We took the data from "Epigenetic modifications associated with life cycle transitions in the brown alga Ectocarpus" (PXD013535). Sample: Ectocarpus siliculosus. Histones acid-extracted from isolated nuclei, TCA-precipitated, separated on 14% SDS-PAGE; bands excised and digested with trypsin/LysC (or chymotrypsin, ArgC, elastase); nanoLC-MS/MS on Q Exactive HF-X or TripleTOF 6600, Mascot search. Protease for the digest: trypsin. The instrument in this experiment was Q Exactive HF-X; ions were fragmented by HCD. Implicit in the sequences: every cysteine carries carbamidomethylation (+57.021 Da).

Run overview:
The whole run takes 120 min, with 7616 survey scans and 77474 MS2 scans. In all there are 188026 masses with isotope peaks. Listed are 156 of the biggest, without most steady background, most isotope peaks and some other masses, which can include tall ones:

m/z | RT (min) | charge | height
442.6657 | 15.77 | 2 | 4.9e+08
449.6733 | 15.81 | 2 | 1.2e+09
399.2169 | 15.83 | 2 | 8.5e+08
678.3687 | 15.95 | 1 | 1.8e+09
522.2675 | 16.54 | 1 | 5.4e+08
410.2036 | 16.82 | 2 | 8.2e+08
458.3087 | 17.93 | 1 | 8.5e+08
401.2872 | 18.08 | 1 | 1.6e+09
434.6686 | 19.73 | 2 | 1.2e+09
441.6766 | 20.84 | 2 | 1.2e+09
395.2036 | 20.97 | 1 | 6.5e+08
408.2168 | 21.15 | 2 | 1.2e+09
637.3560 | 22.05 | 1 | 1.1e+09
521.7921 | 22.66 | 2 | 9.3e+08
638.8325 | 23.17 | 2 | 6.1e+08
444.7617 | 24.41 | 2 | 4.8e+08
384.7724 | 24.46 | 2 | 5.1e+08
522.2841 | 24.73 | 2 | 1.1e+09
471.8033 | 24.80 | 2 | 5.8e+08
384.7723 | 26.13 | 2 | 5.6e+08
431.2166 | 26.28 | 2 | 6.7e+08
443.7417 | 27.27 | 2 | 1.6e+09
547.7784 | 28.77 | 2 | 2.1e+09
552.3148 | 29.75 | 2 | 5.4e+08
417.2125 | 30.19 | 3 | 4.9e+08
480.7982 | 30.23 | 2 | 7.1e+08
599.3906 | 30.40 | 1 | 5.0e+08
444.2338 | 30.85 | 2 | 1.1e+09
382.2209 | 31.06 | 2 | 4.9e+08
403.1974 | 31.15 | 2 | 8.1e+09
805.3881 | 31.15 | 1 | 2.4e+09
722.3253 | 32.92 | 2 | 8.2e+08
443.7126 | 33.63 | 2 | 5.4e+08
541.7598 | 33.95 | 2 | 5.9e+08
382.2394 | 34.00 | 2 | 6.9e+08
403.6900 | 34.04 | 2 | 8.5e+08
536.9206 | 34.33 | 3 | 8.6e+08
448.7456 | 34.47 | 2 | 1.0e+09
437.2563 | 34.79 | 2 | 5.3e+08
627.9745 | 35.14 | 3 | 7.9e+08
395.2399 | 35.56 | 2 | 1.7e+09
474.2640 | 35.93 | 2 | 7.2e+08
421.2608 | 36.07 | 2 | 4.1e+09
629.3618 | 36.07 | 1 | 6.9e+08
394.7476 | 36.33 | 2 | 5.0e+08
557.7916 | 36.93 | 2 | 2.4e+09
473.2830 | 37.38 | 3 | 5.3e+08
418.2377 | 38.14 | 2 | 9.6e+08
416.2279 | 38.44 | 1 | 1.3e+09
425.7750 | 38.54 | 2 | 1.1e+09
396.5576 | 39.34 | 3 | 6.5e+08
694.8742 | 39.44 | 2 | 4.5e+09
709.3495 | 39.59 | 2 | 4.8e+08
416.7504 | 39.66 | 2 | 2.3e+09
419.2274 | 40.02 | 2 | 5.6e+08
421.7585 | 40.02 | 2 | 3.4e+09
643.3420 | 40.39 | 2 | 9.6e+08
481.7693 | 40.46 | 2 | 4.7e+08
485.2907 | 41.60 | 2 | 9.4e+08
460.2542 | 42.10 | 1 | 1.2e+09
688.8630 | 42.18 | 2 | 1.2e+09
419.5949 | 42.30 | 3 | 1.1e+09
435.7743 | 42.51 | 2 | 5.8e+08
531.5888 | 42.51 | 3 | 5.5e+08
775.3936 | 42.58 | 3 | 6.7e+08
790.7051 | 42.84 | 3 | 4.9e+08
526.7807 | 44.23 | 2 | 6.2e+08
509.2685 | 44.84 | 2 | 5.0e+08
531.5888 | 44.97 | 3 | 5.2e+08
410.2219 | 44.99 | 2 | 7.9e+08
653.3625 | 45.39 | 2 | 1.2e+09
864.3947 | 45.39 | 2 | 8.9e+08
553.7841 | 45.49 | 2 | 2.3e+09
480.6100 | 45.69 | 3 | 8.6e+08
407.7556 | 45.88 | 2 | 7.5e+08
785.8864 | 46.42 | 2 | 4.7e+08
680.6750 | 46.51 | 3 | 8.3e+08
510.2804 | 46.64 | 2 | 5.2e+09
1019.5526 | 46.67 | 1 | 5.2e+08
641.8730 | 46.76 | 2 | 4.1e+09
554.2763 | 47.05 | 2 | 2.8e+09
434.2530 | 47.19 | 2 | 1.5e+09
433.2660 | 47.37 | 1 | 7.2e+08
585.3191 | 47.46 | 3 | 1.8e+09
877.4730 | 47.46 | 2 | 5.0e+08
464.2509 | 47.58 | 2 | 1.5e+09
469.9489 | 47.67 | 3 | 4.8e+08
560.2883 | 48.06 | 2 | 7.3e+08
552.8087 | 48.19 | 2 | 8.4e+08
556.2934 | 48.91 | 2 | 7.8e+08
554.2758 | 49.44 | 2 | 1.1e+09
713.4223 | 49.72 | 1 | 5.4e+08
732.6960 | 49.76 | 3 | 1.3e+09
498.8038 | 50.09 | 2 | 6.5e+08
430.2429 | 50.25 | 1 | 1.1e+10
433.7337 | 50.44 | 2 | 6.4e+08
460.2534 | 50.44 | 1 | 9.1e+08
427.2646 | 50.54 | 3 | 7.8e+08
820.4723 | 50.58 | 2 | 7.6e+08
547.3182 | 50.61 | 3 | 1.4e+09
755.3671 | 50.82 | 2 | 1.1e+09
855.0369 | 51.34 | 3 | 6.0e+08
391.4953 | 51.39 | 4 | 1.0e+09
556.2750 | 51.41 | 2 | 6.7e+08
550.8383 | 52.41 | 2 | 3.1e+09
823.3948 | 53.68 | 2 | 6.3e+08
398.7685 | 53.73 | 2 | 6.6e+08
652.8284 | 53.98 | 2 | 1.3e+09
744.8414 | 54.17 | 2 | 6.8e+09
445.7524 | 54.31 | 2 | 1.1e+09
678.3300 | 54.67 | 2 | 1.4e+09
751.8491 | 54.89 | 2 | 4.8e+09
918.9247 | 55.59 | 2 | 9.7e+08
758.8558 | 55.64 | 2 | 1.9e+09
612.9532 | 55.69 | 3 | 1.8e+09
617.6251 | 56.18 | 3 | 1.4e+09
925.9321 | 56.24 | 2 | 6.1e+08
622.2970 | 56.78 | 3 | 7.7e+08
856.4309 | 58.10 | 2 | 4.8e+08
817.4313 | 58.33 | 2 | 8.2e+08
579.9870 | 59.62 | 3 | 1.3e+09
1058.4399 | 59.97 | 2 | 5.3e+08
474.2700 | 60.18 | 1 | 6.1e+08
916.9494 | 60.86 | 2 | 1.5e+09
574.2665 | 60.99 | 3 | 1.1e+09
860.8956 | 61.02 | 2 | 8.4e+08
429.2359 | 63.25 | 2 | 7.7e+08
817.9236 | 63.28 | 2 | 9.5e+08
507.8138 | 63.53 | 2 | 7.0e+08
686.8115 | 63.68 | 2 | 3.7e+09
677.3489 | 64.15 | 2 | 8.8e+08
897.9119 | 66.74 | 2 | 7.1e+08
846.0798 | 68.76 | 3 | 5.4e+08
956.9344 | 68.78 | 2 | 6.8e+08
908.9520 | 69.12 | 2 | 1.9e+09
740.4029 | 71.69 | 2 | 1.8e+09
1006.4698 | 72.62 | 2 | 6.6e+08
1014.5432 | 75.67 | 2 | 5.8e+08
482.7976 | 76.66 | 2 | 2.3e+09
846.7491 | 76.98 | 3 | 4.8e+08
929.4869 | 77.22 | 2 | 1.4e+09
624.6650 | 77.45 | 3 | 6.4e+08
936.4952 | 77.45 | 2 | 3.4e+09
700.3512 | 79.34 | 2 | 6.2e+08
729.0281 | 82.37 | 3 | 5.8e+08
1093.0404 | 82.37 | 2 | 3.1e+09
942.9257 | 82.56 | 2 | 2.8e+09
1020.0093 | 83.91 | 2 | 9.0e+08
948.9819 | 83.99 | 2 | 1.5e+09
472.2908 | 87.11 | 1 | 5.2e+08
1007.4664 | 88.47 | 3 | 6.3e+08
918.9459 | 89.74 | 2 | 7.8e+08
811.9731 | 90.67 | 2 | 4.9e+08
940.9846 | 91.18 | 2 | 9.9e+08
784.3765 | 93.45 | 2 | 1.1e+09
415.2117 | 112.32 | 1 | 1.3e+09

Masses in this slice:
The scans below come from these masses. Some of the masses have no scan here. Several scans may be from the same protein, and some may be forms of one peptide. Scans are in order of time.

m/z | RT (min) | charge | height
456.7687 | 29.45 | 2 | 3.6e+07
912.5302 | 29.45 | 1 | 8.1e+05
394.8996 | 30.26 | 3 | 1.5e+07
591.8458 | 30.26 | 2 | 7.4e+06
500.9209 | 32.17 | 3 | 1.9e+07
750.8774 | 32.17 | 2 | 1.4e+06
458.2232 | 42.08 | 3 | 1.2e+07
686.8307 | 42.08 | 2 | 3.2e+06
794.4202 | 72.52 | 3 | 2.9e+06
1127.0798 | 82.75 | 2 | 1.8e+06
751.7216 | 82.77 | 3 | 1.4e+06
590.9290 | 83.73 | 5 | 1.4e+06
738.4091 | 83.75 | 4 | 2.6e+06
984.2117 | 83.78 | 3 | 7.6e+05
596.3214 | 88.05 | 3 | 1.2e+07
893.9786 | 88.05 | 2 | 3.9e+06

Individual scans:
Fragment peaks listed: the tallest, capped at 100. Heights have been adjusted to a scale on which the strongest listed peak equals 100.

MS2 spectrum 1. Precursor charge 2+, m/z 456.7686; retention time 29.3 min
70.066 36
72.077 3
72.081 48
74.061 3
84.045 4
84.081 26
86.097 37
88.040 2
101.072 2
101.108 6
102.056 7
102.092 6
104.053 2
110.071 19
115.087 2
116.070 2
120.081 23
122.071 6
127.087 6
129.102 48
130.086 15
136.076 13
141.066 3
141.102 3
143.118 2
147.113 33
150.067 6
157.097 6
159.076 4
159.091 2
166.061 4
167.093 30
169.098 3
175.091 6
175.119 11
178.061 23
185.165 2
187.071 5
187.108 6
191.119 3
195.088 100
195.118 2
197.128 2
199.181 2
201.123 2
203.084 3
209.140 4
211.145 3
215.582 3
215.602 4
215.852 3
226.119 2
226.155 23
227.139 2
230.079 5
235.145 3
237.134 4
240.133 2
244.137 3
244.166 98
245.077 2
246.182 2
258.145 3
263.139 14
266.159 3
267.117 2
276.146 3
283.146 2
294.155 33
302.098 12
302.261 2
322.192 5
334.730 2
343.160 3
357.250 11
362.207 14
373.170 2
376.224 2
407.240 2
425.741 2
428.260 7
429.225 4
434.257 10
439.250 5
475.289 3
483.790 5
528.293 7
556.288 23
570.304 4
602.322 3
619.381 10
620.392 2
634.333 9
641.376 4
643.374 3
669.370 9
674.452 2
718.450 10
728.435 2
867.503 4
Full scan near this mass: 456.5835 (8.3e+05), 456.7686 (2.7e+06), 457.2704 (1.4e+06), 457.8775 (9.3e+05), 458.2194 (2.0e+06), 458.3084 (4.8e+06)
Best candidate: GHVYVLPK
Reliability: 0.99
Ions assigned: 70.066 is imm P, 72.081 is imm V, 84.081 is imm K-NH3, 86.097 is imm L/I, 101.108 is imm K, 110.071 is imm H, 129.102 is y1-H2O+, 130.086 is y1-NH3+, 136.076 is imm Y, 147.113 is y1+, 167.093 is a2+, 195.088 is b2+, 209.140 is int HV-CO, 211.145 is int LP, 226.155 is y2-H2O+, 227.139 is y2-NH3+, 235.145 is int VY-CO, 237.134 is int HV, 244.166 is y2+, 263.139 is int VY, 266.159 is a3+, 276.146 is b3-H2O+, 294.155 is b3+, 357.250 is y3+, 362.207 is int VYV, 376.224 is int YVL, 428.260 is y7++, 475.289 is int VYVL, 528.293 is a5+, 556.288 is b5+, 619.381 is y5+, 641.376 is a6+, 669.370 is b6+, 718.450 is y6+

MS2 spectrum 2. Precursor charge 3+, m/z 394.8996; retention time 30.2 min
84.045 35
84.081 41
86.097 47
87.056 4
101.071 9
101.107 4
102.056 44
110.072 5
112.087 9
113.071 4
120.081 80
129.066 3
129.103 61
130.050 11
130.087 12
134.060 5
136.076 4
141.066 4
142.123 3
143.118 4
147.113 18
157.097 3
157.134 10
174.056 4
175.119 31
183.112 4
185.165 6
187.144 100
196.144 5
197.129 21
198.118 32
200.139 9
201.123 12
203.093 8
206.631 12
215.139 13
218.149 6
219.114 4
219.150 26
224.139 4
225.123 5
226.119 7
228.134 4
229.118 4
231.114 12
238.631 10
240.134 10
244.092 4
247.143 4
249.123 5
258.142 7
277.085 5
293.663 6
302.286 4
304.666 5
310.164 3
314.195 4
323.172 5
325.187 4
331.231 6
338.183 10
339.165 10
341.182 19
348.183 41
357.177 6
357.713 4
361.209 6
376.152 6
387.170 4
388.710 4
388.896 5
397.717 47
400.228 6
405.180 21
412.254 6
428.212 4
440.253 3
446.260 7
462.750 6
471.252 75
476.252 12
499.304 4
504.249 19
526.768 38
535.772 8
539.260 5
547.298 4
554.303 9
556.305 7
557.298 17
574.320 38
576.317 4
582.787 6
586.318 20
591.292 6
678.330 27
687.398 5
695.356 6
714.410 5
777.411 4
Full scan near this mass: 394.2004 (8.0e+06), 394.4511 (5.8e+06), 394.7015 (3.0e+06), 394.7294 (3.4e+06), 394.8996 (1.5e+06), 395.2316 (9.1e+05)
Best candidate: QLNIKPQVDK
Reliability: 0.90
Ions assigned: 84.045 is imm Q-NH3, 84.081 is imm K-NH3, 86.097 is imm L/I, 87.056 is imm N, 101.071 is a1+, 101.107 is imm K, 129.103 is y1-H2O+, 130.087 is y1-NH3+, 147.113 is y1+, 224.139 is b2-H2O+, 225.123 is b2-NH3+, 293.663 is y5++, 338.183 is b3-H2O+, 339.165 is b3-NH3+, 357.713 is y6++, 361.209 is y3+, 388.896 is p-H2O+++, 471.252 is y4-H2O+, 586.318 is y5+, 714.410 is y6+

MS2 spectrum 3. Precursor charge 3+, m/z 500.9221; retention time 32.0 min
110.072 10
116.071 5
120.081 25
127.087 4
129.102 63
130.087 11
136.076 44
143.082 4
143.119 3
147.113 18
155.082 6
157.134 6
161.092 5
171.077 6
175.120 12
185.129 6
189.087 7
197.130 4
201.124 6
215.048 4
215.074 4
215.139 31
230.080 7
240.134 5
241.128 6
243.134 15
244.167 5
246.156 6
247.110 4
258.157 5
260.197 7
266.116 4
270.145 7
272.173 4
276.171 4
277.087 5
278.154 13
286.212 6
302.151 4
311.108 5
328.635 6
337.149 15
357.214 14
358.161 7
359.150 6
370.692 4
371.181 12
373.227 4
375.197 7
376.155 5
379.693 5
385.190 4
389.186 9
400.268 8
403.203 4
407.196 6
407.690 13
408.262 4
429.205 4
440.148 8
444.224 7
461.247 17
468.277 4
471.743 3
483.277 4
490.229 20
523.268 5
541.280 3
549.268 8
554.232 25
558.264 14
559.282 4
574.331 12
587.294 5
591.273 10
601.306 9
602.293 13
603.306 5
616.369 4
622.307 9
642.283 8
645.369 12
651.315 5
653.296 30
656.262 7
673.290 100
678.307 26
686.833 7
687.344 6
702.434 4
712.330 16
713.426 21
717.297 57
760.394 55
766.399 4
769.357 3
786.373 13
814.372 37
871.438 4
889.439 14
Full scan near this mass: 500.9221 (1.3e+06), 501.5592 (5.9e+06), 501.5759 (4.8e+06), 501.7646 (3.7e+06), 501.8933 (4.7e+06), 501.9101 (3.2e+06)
Best candidate: KEGPFKPDTYRY
Reliability: 0.90
Ions assigned: 120.081 is imm F, 136.076 is imm Y, 240.134 is b2-H2O+, 407.690 is y6++, 471.743 is y7++, 541.280 is b5-H2O+, 559.282 is b5+, 602.293 is y4+, 622.307 is y10++, 678.307 is y11-NH3++, 686.833 is y11++, 814.372 is y6+
Likely also present: TREGNDLYM[Oxidation]EMK/3 at m/z 501.56, with 147.113 is y1+, 258.157 is b2+, 278.154 is y2+, 407.196 is y3+, 444.224 is b4+, 554.232 is y4+, 558.264 is b5+, 673.290 is b6+, 717.297 is y5+, 786.373 is b7+

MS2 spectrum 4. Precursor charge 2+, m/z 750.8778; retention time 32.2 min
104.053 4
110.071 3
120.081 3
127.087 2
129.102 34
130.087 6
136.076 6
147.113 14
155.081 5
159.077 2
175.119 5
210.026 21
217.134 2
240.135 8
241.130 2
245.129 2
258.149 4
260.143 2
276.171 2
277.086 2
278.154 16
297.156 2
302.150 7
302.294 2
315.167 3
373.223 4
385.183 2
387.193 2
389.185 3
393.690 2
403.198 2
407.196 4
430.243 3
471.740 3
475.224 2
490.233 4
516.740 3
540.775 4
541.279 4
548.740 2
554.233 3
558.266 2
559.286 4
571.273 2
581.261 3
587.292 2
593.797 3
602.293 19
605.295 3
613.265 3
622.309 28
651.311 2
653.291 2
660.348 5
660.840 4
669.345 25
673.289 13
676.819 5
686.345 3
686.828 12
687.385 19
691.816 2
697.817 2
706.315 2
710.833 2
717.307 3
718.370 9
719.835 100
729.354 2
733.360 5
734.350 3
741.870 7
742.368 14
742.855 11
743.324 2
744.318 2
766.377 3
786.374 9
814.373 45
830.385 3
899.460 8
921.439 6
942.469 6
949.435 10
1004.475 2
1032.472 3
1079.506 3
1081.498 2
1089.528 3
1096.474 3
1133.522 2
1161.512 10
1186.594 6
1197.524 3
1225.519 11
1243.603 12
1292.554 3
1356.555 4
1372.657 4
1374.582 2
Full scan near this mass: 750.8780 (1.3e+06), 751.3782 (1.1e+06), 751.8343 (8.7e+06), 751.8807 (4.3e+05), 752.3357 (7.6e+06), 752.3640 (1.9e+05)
The same neutral mass as scan 3, in a different charge state and at about the same time. Shared peaks include scan 3's b5+, y4+, y6+, y7++, y10++ and y11++.
Best candidate: KEGPFKPDTYRY
Reliability: 0.99
Ions assigned: 120.081 is imm F, 136.076 is imm Y, 240.135 is b2-H2O+, 258.149 is b2+, 297.156 is b3-H2O+, 302.150 is int GPF, 315.167 is b3+, 373.223 is int PFK, 430.243 is int GPFK, 471.740 is y7++, 541.279 is b5-H2O+, 559.286 is b5+, 593.797 is y9++, 602.293 is y4+, 622.309 is y10++, 660.348 is b11++, 686.828 is y11++, 687.385 is b6+, 717.307 is y5+, 741.870 is p-H2O++, 742.368 is p-NH3++, 814.373 is y6+, 899.460 is b8+, 942.469 is y7+, 1089.528 is y8+, 1186.594 is y9+, 1243.603 is y10+, 1372.657 is y11+
Likely also present: TREGNDLYM[Oxidation]EMK/2 at m/z 751.84, with 147.113 is y1+, 278.154 is y2+, 407.196 is y3+, 554.233 is y4+, 558.266 is b5+, 673.289 is b6+, 786.374 is b7+, 949.435 is b8+, 1096.474 is b9+, 1225.519 is b10+, 1356.555 is b11+

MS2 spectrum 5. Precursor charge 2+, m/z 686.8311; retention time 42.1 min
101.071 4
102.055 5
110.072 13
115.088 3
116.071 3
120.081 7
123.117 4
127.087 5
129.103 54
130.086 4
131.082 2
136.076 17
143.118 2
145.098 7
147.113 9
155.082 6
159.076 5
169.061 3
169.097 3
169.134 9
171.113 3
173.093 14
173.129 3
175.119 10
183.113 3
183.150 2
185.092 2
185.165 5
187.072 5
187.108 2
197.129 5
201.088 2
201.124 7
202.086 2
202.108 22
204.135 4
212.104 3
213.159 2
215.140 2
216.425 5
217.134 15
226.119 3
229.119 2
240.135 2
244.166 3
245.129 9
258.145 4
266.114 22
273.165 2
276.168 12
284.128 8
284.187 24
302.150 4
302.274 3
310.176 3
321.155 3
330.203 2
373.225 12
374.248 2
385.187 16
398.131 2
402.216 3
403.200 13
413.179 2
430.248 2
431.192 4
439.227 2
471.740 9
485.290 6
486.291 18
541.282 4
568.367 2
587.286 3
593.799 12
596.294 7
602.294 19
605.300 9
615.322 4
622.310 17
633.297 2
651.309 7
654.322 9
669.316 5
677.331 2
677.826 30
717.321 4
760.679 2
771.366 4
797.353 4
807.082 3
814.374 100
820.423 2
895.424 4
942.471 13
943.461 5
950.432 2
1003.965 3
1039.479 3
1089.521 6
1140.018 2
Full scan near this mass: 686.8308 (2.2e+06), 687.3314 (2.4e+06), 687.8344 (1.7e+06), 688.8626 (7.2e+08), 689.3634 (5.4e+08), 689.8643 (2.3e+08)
Relative to scan 4, this peptide measures about 128.09 Da lighter. Shared peaks include that scan's y4+, y5+, y6+, y7+, y7++, y9++ and y10++. Moved by the same mass, divided by the ion's charge: scan 4's b3+ to 187.072 (b2+ here), b5+ to 431.192 (b4+ here), b8+ to 771.366 (b7+ here), b11++ to 596.294 (b10++ here).
Best candidate: EGPFKPDTYRY
Reliability: 0.99
Ions assigned: 102.055 is a1+, 120.081 is imm F, 127.087 is int GP-CO, 136.076 is imm Y, 155.082 is int GP, 159.076 is a2+, 169.061 is b2-H2O+, 187.072 is b2+, 217.134 is int PF-CO, 245.129 is int PF, 266.114 is b3-H2O+, 276.168 is int FK, 284.128 is b3+, 302.150 is int GPF, 321.155 is y2-NH3+, 373.225 is int PFK, 403.200 is a4+, 413.179 is b4-H2O+, 430.248 is int GPFK, 431.192 is b4+, 471.740 is y7++, 541.282 is b5-H2O+, 587.286 is b10-H2O++, 593.799 is y9++, 596.294 is b10++, 602.294 is y4+, 622.310 is y10++, 633.297 is int PDTYR, 677.826 is p-H2O++, 717.321 is y5+, 771.366 is b7+, 797.353 is y6-NH3+, 814.374 is y6+, 942.471 is y7+

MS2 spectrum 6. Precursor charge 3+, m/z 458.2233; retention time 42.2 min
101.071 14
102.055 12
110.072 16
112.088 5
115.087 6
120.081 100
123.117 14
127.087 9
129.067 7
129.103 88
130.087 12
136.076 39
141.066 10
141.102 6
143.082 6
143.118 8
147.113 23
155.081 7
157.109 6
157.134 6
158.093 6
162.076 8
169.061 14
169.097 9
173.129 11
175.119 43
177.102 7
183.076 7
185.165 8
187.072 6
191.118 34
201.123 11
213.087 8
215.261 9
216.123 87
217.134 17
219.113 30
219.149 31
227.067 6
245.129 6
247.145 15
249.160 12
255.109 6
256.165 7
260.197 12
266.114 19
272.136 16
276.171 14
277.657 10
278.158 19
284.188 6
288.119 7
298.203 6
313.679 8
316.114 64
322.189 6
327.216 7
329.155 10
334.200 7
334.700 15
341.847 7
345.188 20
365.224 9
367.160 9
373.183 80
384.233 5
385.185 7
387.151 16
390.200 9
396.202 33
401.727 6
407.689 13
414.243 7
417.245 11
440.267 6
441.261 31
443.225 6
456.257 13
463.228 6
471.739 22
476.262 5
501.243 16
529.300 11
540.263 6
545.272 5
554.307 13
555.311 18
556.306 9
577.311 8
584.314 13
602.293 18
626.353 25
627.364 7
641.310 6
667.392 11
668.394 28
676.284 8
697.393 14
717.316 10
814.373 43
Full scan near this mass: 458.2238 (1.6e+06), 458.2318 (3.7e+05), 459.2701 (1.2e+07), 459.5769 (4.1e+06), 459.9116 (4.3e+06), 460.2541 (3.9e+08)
Same neutral mass as scan 5, at another charge and at about the same time. Shared peaks include scan 5's b2+, y4+, y5+, y6+ and y7++.
Best candidate: EGPFKPDTYRY
Reliability: 0.99
Ions assigned: 102.055 is a1+, 112.088 is imm R-NH3, 120.081 is imm F, 136.076 is imm Y, 169.061 is b2-H2O+, 187.072 is b2+, 266.114 is b3-H2O+, 396.202 is y9+++, 407.689 is y6++, 463.228 is y7-NH3++, 471.739 is y7++, 501.243 is y3+, 545.272 is y8++, 602.293 is y4+, 717.316 is y5+, 814.373 is y6+

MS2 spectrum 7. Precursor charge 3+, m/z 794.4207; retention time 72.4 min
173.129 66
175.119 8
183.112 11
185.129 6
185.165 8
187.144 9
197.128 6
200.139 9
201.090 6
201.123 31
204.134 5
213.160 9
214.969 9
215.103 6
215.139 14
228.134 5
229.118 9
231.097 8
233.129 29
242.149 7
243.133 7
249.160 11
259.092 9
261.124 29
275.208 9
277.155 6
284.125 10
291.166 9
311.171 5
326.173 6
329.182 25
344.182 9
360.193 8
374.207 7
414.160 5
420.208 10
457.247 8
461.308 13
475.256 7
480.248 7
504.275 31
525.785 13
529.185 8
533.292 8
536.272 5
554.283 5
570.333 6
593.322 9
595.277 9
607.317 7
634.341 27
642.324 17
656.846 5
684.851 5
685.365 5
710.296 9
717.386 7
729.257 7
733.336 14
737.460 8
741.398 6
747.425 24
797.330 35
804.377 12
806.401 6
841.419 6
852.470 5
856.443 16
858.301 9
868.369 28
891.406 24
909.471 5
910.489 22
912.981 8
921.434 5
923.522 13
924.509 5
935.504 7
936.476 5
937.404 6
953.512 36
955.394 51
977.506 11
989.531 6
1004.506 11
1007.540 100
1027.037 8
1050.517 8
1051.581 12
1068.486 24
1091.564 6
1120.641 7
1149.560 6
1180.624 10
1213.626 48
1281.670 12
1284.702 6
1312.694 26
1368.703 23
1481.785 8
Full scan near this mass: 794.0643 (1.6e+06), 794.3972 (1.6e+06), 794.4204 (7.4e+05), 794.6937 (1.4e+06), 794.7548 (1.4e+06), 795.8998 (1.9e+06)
Best candidate: SLQVELTELSTEQADYISVKK
Reliability: 0.99
Ions assigned: 173.129 is a2+, 183.112 is b2-H2O+, 201.123 is b2+, 275.208 is y2+, 311.171 is b3-H2O+, 326.173 is int ELT-H2O, 329.182 is b3+, 344.182 is int ELT, 461.308 is y4+, 684.851 is y12++, 737.460 is y6+, 741.398 is y13++, 856.443 is y15++, 912.981 is y16++, 923.522 is y8+, 977.506 is y17++, 1027.037 is y18++, 1051.581 is y9+, 1180.624 is y10+, 1281.670 is y11+, 1368.703 is y12+, 1481.785 is y13+
Likely also present: YLEVHPTLPYVLSASDDM[Oxidation]SVK/3 at m/z 794.06, with 277.155 is b2+, 480.248 is y4+, 595.277 is y5+, 642.324 is b5+, 797.330 is y7+, 868.369 is y8+, 953.512 is b8+, 1068.486 is y10+, 1213.626 is b10+, 1312.694 is b11+

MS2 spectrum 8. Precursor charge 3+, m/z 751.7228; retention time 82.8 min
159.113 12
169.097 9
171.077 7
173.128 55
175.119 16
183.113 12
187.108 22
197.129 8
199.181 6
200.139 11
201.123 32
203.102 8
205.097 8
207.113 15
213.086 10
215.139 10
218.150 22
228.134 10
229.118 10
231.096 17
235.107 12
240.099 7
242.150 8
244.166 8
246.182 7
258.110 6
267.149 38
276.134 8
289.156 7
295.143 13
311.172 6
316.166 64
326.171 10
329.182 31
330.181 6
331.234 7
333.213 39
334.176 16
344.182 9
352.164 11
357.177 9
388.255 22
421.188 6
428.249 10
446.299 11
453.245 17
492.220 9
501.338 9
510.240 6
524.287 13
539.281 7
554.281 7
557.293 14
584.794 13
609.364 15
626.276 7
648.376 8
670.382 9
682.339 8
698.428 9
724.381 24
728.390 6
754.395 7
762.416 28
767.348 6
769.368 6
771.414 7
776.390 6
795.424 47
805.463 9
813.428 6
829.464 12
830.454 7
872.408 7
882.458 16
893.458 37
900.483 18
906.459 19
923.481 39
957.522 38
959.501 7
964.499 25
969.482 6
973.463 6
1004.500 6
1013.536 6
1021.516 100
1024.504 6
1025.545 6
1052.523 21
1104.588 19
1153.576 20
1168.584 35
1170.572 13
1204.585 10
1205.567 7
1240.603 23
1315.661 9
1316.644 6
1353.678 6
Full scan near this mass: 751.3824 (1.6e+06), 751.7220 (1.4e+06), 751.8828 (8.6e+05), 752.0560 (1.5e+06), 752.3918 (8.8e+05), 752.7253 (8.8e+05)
Against scan 7, this peptide measures about 128.09 Da lighter. The peaks in common include that scan's b2+ and b3+. Shifted by that mass: scan 7's y4+ to 333.213 (y3+ here), y6+ to 609.364 (y5+ here), y8+ to 795.424 (y7+ here), y9+ to 923.481 (y8+ here), y10+ to 1052.523 (y9+ here).
Best candidate: SLQVELTELSTEQADYISVK
Reliability: 0.99
Ions assigned: 173.128 is a2+, 183.113 is b2-H2O+, 201.123 is b2+, 215.139 is y4-NH3++, 246.182 is y2+, 311.172 is b3-H2O+, 326.171 is int ELT-H2O, 329.182 is b3+, 333.213 is y3+, 344.182 is int ELT, 357.177 is int QVE, 428.249 is b4+, 446.299 is y4+, 453.245 is y8-H2O++, 539.281 is b5-H2O+, 557.293 is b5+, 609.364 is y5+, 670.382 is b6+, 724.381 is y6+, 754.395 is b7-NH3+, 771.414 is b7+, 795.424 is y7+, 882.458 is b8-H2O+, 906.459 is y8-NH3+, 923.481 is y8+, 1052.523 is y9+, 1153.576 is y10+, 1240.603 is y11+, 1353.678 is y12+
Likely also present: VSFFGAMNM[Oxidation]LGLAK/2 at m/z 751.38, with 187.108 is b2+, 218.150 is y2+, 331.234 is y3+, 334.176 is b3+, 388.255 is y4+, 501.338 is y5+, 648.376 is y6+, 762.416 is y7+, 893.458 is y8+, 964.499 is y9+, 1021.516 is y10+, 1168.584 is y11+, 1315.661 is y12+

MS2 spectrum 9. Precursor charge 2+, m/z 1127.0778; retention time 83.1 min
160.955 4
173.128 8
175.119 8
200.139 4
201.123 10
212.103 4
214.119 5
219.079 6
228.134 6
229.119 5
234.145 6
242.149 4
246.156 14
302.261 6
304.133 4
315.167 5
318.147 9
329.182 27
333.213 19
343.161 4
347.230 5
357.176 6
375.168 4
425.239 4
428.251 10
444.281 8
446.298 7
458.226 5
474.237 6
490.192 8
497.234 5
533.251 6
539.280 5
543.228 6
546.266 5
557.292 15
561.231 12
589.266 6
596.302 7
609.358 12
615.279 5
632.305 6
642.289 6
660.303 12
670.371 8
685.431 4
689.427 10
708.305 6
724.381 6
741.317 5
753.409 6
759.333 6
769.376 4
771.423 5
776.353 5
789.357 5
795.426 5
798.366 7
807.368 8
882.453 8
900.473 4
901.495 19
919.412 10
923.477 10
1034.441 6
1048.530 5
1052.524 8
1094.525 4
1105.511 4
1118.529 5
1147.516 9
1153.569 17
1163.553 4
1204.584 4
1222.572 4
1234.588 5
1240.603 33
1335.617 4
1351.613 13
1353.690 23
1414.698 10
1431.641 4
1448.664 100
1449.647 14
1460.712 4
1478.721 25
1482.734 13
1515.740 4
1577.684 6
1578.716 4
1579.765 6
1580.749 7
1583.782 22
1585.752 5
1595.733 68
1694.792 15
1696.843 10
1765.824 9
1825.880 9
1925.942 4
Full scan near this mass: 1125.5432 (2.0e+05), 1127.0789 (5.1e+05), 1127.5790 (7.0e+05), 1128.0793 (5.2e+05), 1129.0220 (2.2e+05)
The same neutral mass as scan 8, in a different charge state and at about the same time. The peaks in common include that scan's y5+, y6+, y7+, y8+, y9+, y10+, y11+ and y12+.
Best candidate: SLQVELTELSTEQADYISVK
Reliability: 0.99
Ions assigned: 173.128 is a2+, 201.123 is b2+, 329.182 is b3+, 333.213 is y3+, 357.176 is int QVE, 428.251 is b4+, 446.298 is y4+, 539.280 is b5-H2O+, 557.292 is b5+, 609.358 is y5+, 670.371 is b6+, 724.381 is y6+, 753.409 is b7-H2O+, 771.423 is b7+, 795.426 is y7+, 882.453 is b8-H2O+, 900.473 is b8+, 923.477 is y8+, 1052.524 is y9+, 1153.569 is y10+, 1222.572 is y11-H2O+, 1240.603 is y11+, 1353.690 is y12+, 1482.734 is y13+, 1583.782 is y14+, 1696.843 is y15+, 1825.880 is y16+
Likely also present: ADGVM[Oxidation]AVFPGFLDEQETADAR/2 at m/z 1128.02, with 175.119 is y1+, 246.156 is y2+, 343.161 is b4+, 490.192 is b5+, 561.231 is b6+, 660.303 is b7+, 807.368 is b8+, 919.412 is y8+, 1034.441 is y9+, 1147.516 is y10+, 1351.613 is y12+, 1448.664 is y13+, 1595.733 is y14+, 1694.792 is y15+

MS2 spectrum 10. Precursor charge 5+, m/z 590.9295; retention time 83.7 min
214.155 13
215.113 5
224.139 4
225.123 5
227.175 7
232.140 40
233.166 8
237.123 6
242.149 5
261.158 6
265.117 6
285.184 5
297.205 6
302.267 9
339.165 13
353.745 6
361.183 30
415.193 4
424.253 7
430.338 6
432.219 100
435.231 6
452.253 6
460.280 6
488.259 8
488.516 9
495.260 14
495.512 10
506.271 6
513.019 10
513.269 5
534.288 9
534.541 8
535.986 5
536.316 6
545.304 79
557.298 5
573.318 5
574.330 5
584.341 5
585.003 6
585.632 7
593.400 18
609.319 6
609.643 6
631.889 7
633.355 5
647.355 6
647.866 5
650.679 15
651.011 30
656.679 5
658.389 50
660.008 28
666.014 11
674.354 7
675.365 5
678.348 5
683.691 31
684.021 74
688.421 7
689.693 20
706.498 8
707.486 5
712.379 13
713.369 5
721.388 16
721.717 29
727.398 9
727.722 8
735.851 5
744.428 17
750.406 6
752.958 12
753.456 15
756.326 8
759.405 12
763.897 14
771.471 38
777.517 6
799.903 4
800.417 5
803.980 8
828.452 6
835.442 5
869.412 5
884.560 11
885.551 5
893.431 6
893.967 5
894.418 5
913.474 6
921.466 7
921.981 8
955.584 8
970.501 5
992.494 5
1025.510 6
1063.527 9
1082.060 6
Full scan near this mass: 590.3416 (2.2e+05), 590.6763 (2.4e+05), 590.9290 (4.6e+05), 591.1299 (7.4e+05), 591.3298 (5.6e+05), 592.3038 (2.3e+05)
Best candidate: QLNIKPQVDKFIFDDGHAIILLAEGR
Reliability: 0.90
Ions assigned: 214.155 is a2+, 215.113 is y2-NH3+, 224.139 is b2-H2O+, 225.123 is b2-NH3+, 227.175 is int II, 232.140 is y2+, 233.166 is int FI-CO, 242.149 is b2+, 261.158 is int FI, 339.165 is b3-NH3+, 361.183 is y3+, 415.193 is y4-NH3+, 432.219 is y4+, 452.253 is b4-NH3+, 545.304 is y5+, 574.330 is b10-NH3++, 647.866 is b11-NH3++, 658.389 is y6+, 666.014 is b17+++, 689.693 is b18+++, 753.456 is y7-H2O+, 763.897 is y14++, 771.471 is y7+, 835.442 is b14-NH3++, 884.560 is y8+, 921.466 is b16-NH3++, 955.584 is y9+, 1082.060 is b19-NH3++

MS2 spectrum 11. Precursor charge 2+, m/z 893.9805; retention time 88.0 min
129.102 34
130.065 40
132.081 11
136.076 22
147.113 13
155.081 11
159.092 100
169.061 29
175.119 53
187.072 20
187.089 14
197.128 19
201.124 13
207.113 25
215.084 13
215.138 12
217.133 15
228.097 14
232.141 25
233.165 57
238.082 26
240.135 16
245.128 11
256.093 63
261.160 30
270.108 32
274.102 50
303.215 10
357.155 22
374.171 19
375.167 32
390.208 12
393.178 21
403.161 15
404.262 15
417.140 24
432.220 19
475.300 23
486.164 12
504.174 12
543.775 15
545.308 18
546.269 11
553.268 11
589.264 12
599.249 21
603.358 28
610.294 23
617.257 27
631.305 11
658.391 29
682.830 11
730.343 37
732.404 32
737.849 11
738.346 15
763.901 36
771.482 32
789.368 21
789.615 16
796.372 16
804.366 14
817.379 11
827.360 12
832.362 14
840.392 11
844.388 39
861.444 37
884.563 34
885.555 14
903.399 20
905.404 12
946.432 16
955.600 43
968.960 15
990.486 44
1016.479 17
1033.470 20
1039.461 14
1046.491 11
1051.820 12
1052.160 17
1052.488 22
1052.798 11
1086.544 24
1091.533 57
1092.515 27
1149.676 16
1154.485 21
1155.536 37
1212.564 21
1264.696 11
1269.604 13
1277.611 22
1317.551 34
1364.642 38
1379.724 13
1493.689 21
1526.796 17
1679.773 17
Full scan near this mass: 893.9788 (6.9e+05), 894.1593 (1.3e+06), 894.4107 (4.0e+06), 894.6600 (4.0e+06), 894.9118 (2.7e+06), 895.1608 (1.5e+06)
Relative to scan 10, the neutral mass is about 1163.66 Da lighter. Shared peaks include scan 10's y2+, y4+, y5+, y6+, y7+, y8+, y9+ and y14++.
Best candidate: FIFDDGHAIILLAEGR
Reliability: 0.99
Ions assigned: 175.119 is y1+, 232.141 is y2+, 233.165 is a2+, 261.160 is b2+, 432.220 is y4+, 545.308 is y5+, 658.391 is y6+, 763.901 is y14++, 771.482 is y7+, 804.366 is a7+, 832.362 is b7+, 884.563 is y8+, 903.399 is b8+, 955.600 is y9+, 1016.479 is b9+, 1149.676 is y11+, 1264.696 is y12+, 1379.724 is y13+, 1526.796 is y14+
Likely also present: EGSFPGDM[Oxidation]SLINPFEKEWESWTEEEQATKR/4 at m/z 894.16, with 187.072 is b2+, 274.102 is b3+, 303.215 is y2+, 404.262 is y3+, 475.300 is y4+, 603.358 is y5+, 732.404 is y6+, 861.444 is y7+, 990.486 is y8+, 1091.533 is y9+, 1277.611 is y10+, 1364.642 is y11+, 1493.689 is y12+, 1679.773 is y13+

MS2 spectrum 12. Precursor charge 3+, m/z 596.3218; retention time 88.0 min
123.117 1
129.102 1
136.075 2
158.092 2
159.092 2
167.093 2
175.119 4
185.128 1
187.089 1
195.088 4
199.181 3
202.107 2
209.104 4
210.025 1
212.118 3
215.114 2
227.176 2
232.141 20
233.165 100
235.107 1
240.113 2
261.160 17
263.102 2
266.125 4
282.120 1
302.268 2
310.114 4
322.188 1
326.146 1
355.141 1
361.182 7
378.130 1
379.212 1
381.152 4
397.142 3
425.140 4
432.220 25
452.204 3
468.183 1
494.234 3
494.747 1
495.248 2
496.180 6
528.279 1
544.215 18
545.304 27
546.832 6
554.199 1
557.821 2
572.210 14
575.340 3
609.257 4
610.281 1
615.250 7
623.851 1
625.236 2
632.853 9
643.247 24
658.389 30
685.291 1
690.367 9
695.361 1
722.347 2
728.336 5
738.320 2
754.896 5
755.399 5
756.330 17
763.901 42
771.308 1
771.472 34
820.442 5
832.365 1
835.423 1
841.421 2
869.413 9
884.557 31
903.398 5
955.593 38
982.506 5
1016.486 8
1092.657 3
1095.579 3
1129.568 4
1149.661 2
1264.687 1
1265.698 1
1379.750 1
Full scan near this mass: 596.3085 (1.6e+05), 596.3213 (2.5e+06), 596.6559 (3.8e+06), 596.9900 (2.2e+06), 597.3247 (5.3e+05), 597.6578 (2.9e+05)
Same neutral mass as scan 11, at another charge and at about the same time. Shared peaks include that scan's y2+, y4+, y5+, y6+, y7+, y8+, y9+ and y14++.
Best candidate: FIFDDGHAIILLAEGR
Reliability: 0.99
Ions assigned: 158.092 is y1-NH3+, 167.093 is int GH-CO, 175.119 is y1+, 185.128 is int AI, 195.088 is int GH, 199.181 is int II-CO, 209.104 is int HA, 215.114 is y2-NH3+, 227.176 is int II, 232.141 is y2+, 233.165 is a2+, 235.107 is int FD-CO, 261.160 is b2+, 263.102 is int FD, 266.125 is int GHA, 310.114 is int DGH, 322.188 is int HAI, 361.182 is y3+, 378.130 is int FDD, 381.152 is int DGHA, 425.140 is int DDGH, 432.220 is y4+, 452.204 is b8++, 528.279 is y5-NH3+, 545.304 is y5+, 546.832 is y10++, 575.340 is y11++, 623.851 is y12-H2O++, 632.853 is y12++, 658.389 is y6+, 690.367 is y13++, 754.896 is y14-H2O++, 755.399 is y14-H2O++ 13C, 763.901 is y14++, 771.472 is y7+, 820.442 is y15++, 832.365 is b7+, 884.557 is y8+, 903.398 is b8+, 955.593 is y9+, 1016.486 is b9+, 1092.657 is y10+, 1129.568 is b10+

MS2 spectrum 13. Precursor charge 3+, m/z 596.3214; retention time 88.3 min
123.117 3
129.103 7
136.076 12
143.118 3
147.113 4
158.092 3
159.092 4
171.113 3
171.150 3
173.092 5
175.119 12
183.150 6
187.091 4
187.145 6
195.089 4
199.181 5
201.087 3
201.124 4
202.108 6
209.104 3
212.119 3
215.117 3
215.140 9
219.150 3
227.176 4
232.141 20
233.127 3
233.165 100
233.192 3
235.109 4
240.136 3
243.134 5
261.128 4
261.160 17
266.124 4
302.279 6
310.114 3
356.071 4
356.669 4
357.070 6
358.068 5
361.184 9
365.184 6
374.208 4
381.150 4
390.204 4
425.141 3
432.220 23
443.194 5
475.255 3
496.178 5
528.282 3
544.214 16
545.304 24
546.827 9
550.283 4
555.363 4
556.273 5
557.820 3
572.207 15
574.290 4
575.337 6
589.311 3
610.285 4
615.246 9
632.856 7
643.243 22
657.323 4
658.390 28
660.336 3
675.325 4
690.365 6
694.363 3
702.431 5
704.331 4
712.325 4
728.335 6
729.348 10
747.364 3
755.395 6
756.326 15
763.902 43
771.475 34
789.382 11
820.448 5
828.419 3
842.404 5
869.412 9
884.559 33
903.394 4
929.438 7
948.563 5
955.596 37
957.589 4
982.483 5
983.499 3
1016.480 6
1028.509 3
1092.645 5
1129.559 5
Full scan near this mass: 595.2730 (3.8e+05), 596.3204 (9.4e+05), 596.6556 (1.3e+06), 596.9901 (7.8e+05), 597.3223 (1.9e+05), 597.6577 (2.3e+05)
The same precursor as scan 12 and at about the same time. The peaks in common include scan 12's y9+, y10+, y10++, y11++, y12++, y13++, y14++ and y15++.
Best candidate: FIFDDGHAIILLAEGR
Reliability: 0.99
Ions assigned: 158.092 is y1-NH3+, 173.092 is int AE-CO, 175.119 is y1+, 195.089 is int GH, 199.181 is int II-CO, 201.087 is int AE, 209.104 is int HA, 215.117 is y2-NH3+, 227.176 is int II, 232.141 is y2+, 233.165 is a2+, 261.160 is b2+, 266.124 is int GHA, 310.114 is int DGH, 361.184 is y3+, 381.150 is int DGHA, 425.141 is int DDGH, 432.220 is y4+, 443.194 is b8-H2O++, 528.282 is y5-NH3+, 545.304 is y5+, 546.827 is y10++, 575.337 is y11++, 632.856 is y12++, 658.390 is y6+, 690.365 is y13++, 755.395 is y14-NH3++, 763.902 is y14++, 771.475 is y7+, 820.448 is y15++, 884.559 is y8+, 903.394 is b8+, 955.596 is y9+, 1016.480 is b9+, 1092.645 is y10+, 1129.559 is b10+

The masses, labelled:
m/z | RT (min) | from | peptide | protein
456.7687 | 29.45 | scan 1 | GHVYVLPK | SAH1
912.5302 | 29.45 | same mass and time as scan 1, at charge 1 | GHVYVLPK | SAH1
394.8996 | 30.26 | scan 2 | QLNIKPQVDK | SAH1
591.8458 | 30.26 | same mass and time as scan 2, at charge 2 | QLNIKPQVDK | SAH1
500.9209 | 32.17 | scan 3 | KEGPFKPDTYRY | SAH1
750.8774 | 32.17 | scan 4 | KEGPFKPDTYRY | SAH1
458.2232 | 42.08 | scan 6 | EGPFKPDTYRY | SAH1
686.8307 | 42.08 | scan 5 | EGPFKPDTYRY | SAH1
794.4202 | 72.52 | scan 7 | SLQVELTELSTEQADYISVKK | SAH1
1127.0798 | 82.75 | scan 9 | SLQVELTELSTEQADYISVK | SAH1
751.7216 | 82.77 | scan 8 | SLQVELTELSTEQADYISVK | SAH1
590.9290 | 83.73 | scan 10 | QLNIKPQVDKFIFDDGHAIILLAEGR | SAH1
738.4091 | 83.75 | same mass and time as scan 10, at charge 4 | QLNIKPQVDKFIFDDGHAIILLAEGR | SAH1
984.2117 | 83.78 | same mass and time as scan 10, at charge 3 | QLNIKPQVDKFIFDDGHAIILLAEGR | SAH1
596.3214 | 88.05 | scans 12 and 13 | FIFDDGHAIILLAEGR | SAH1
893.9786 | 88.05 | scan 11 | FIFDDGHAIILLAEGR | SAH1

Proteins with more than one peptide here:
- Scans 1, 2, 3, 4, 5, 6, 7, 8, 9, 10, 11, 12 and 13: 8 peptides of Adenosylhomocysteinase (SAH1, D7G8Q4). These scans cover residues 362-387, 428-435 and 448-479 of its 479 residues.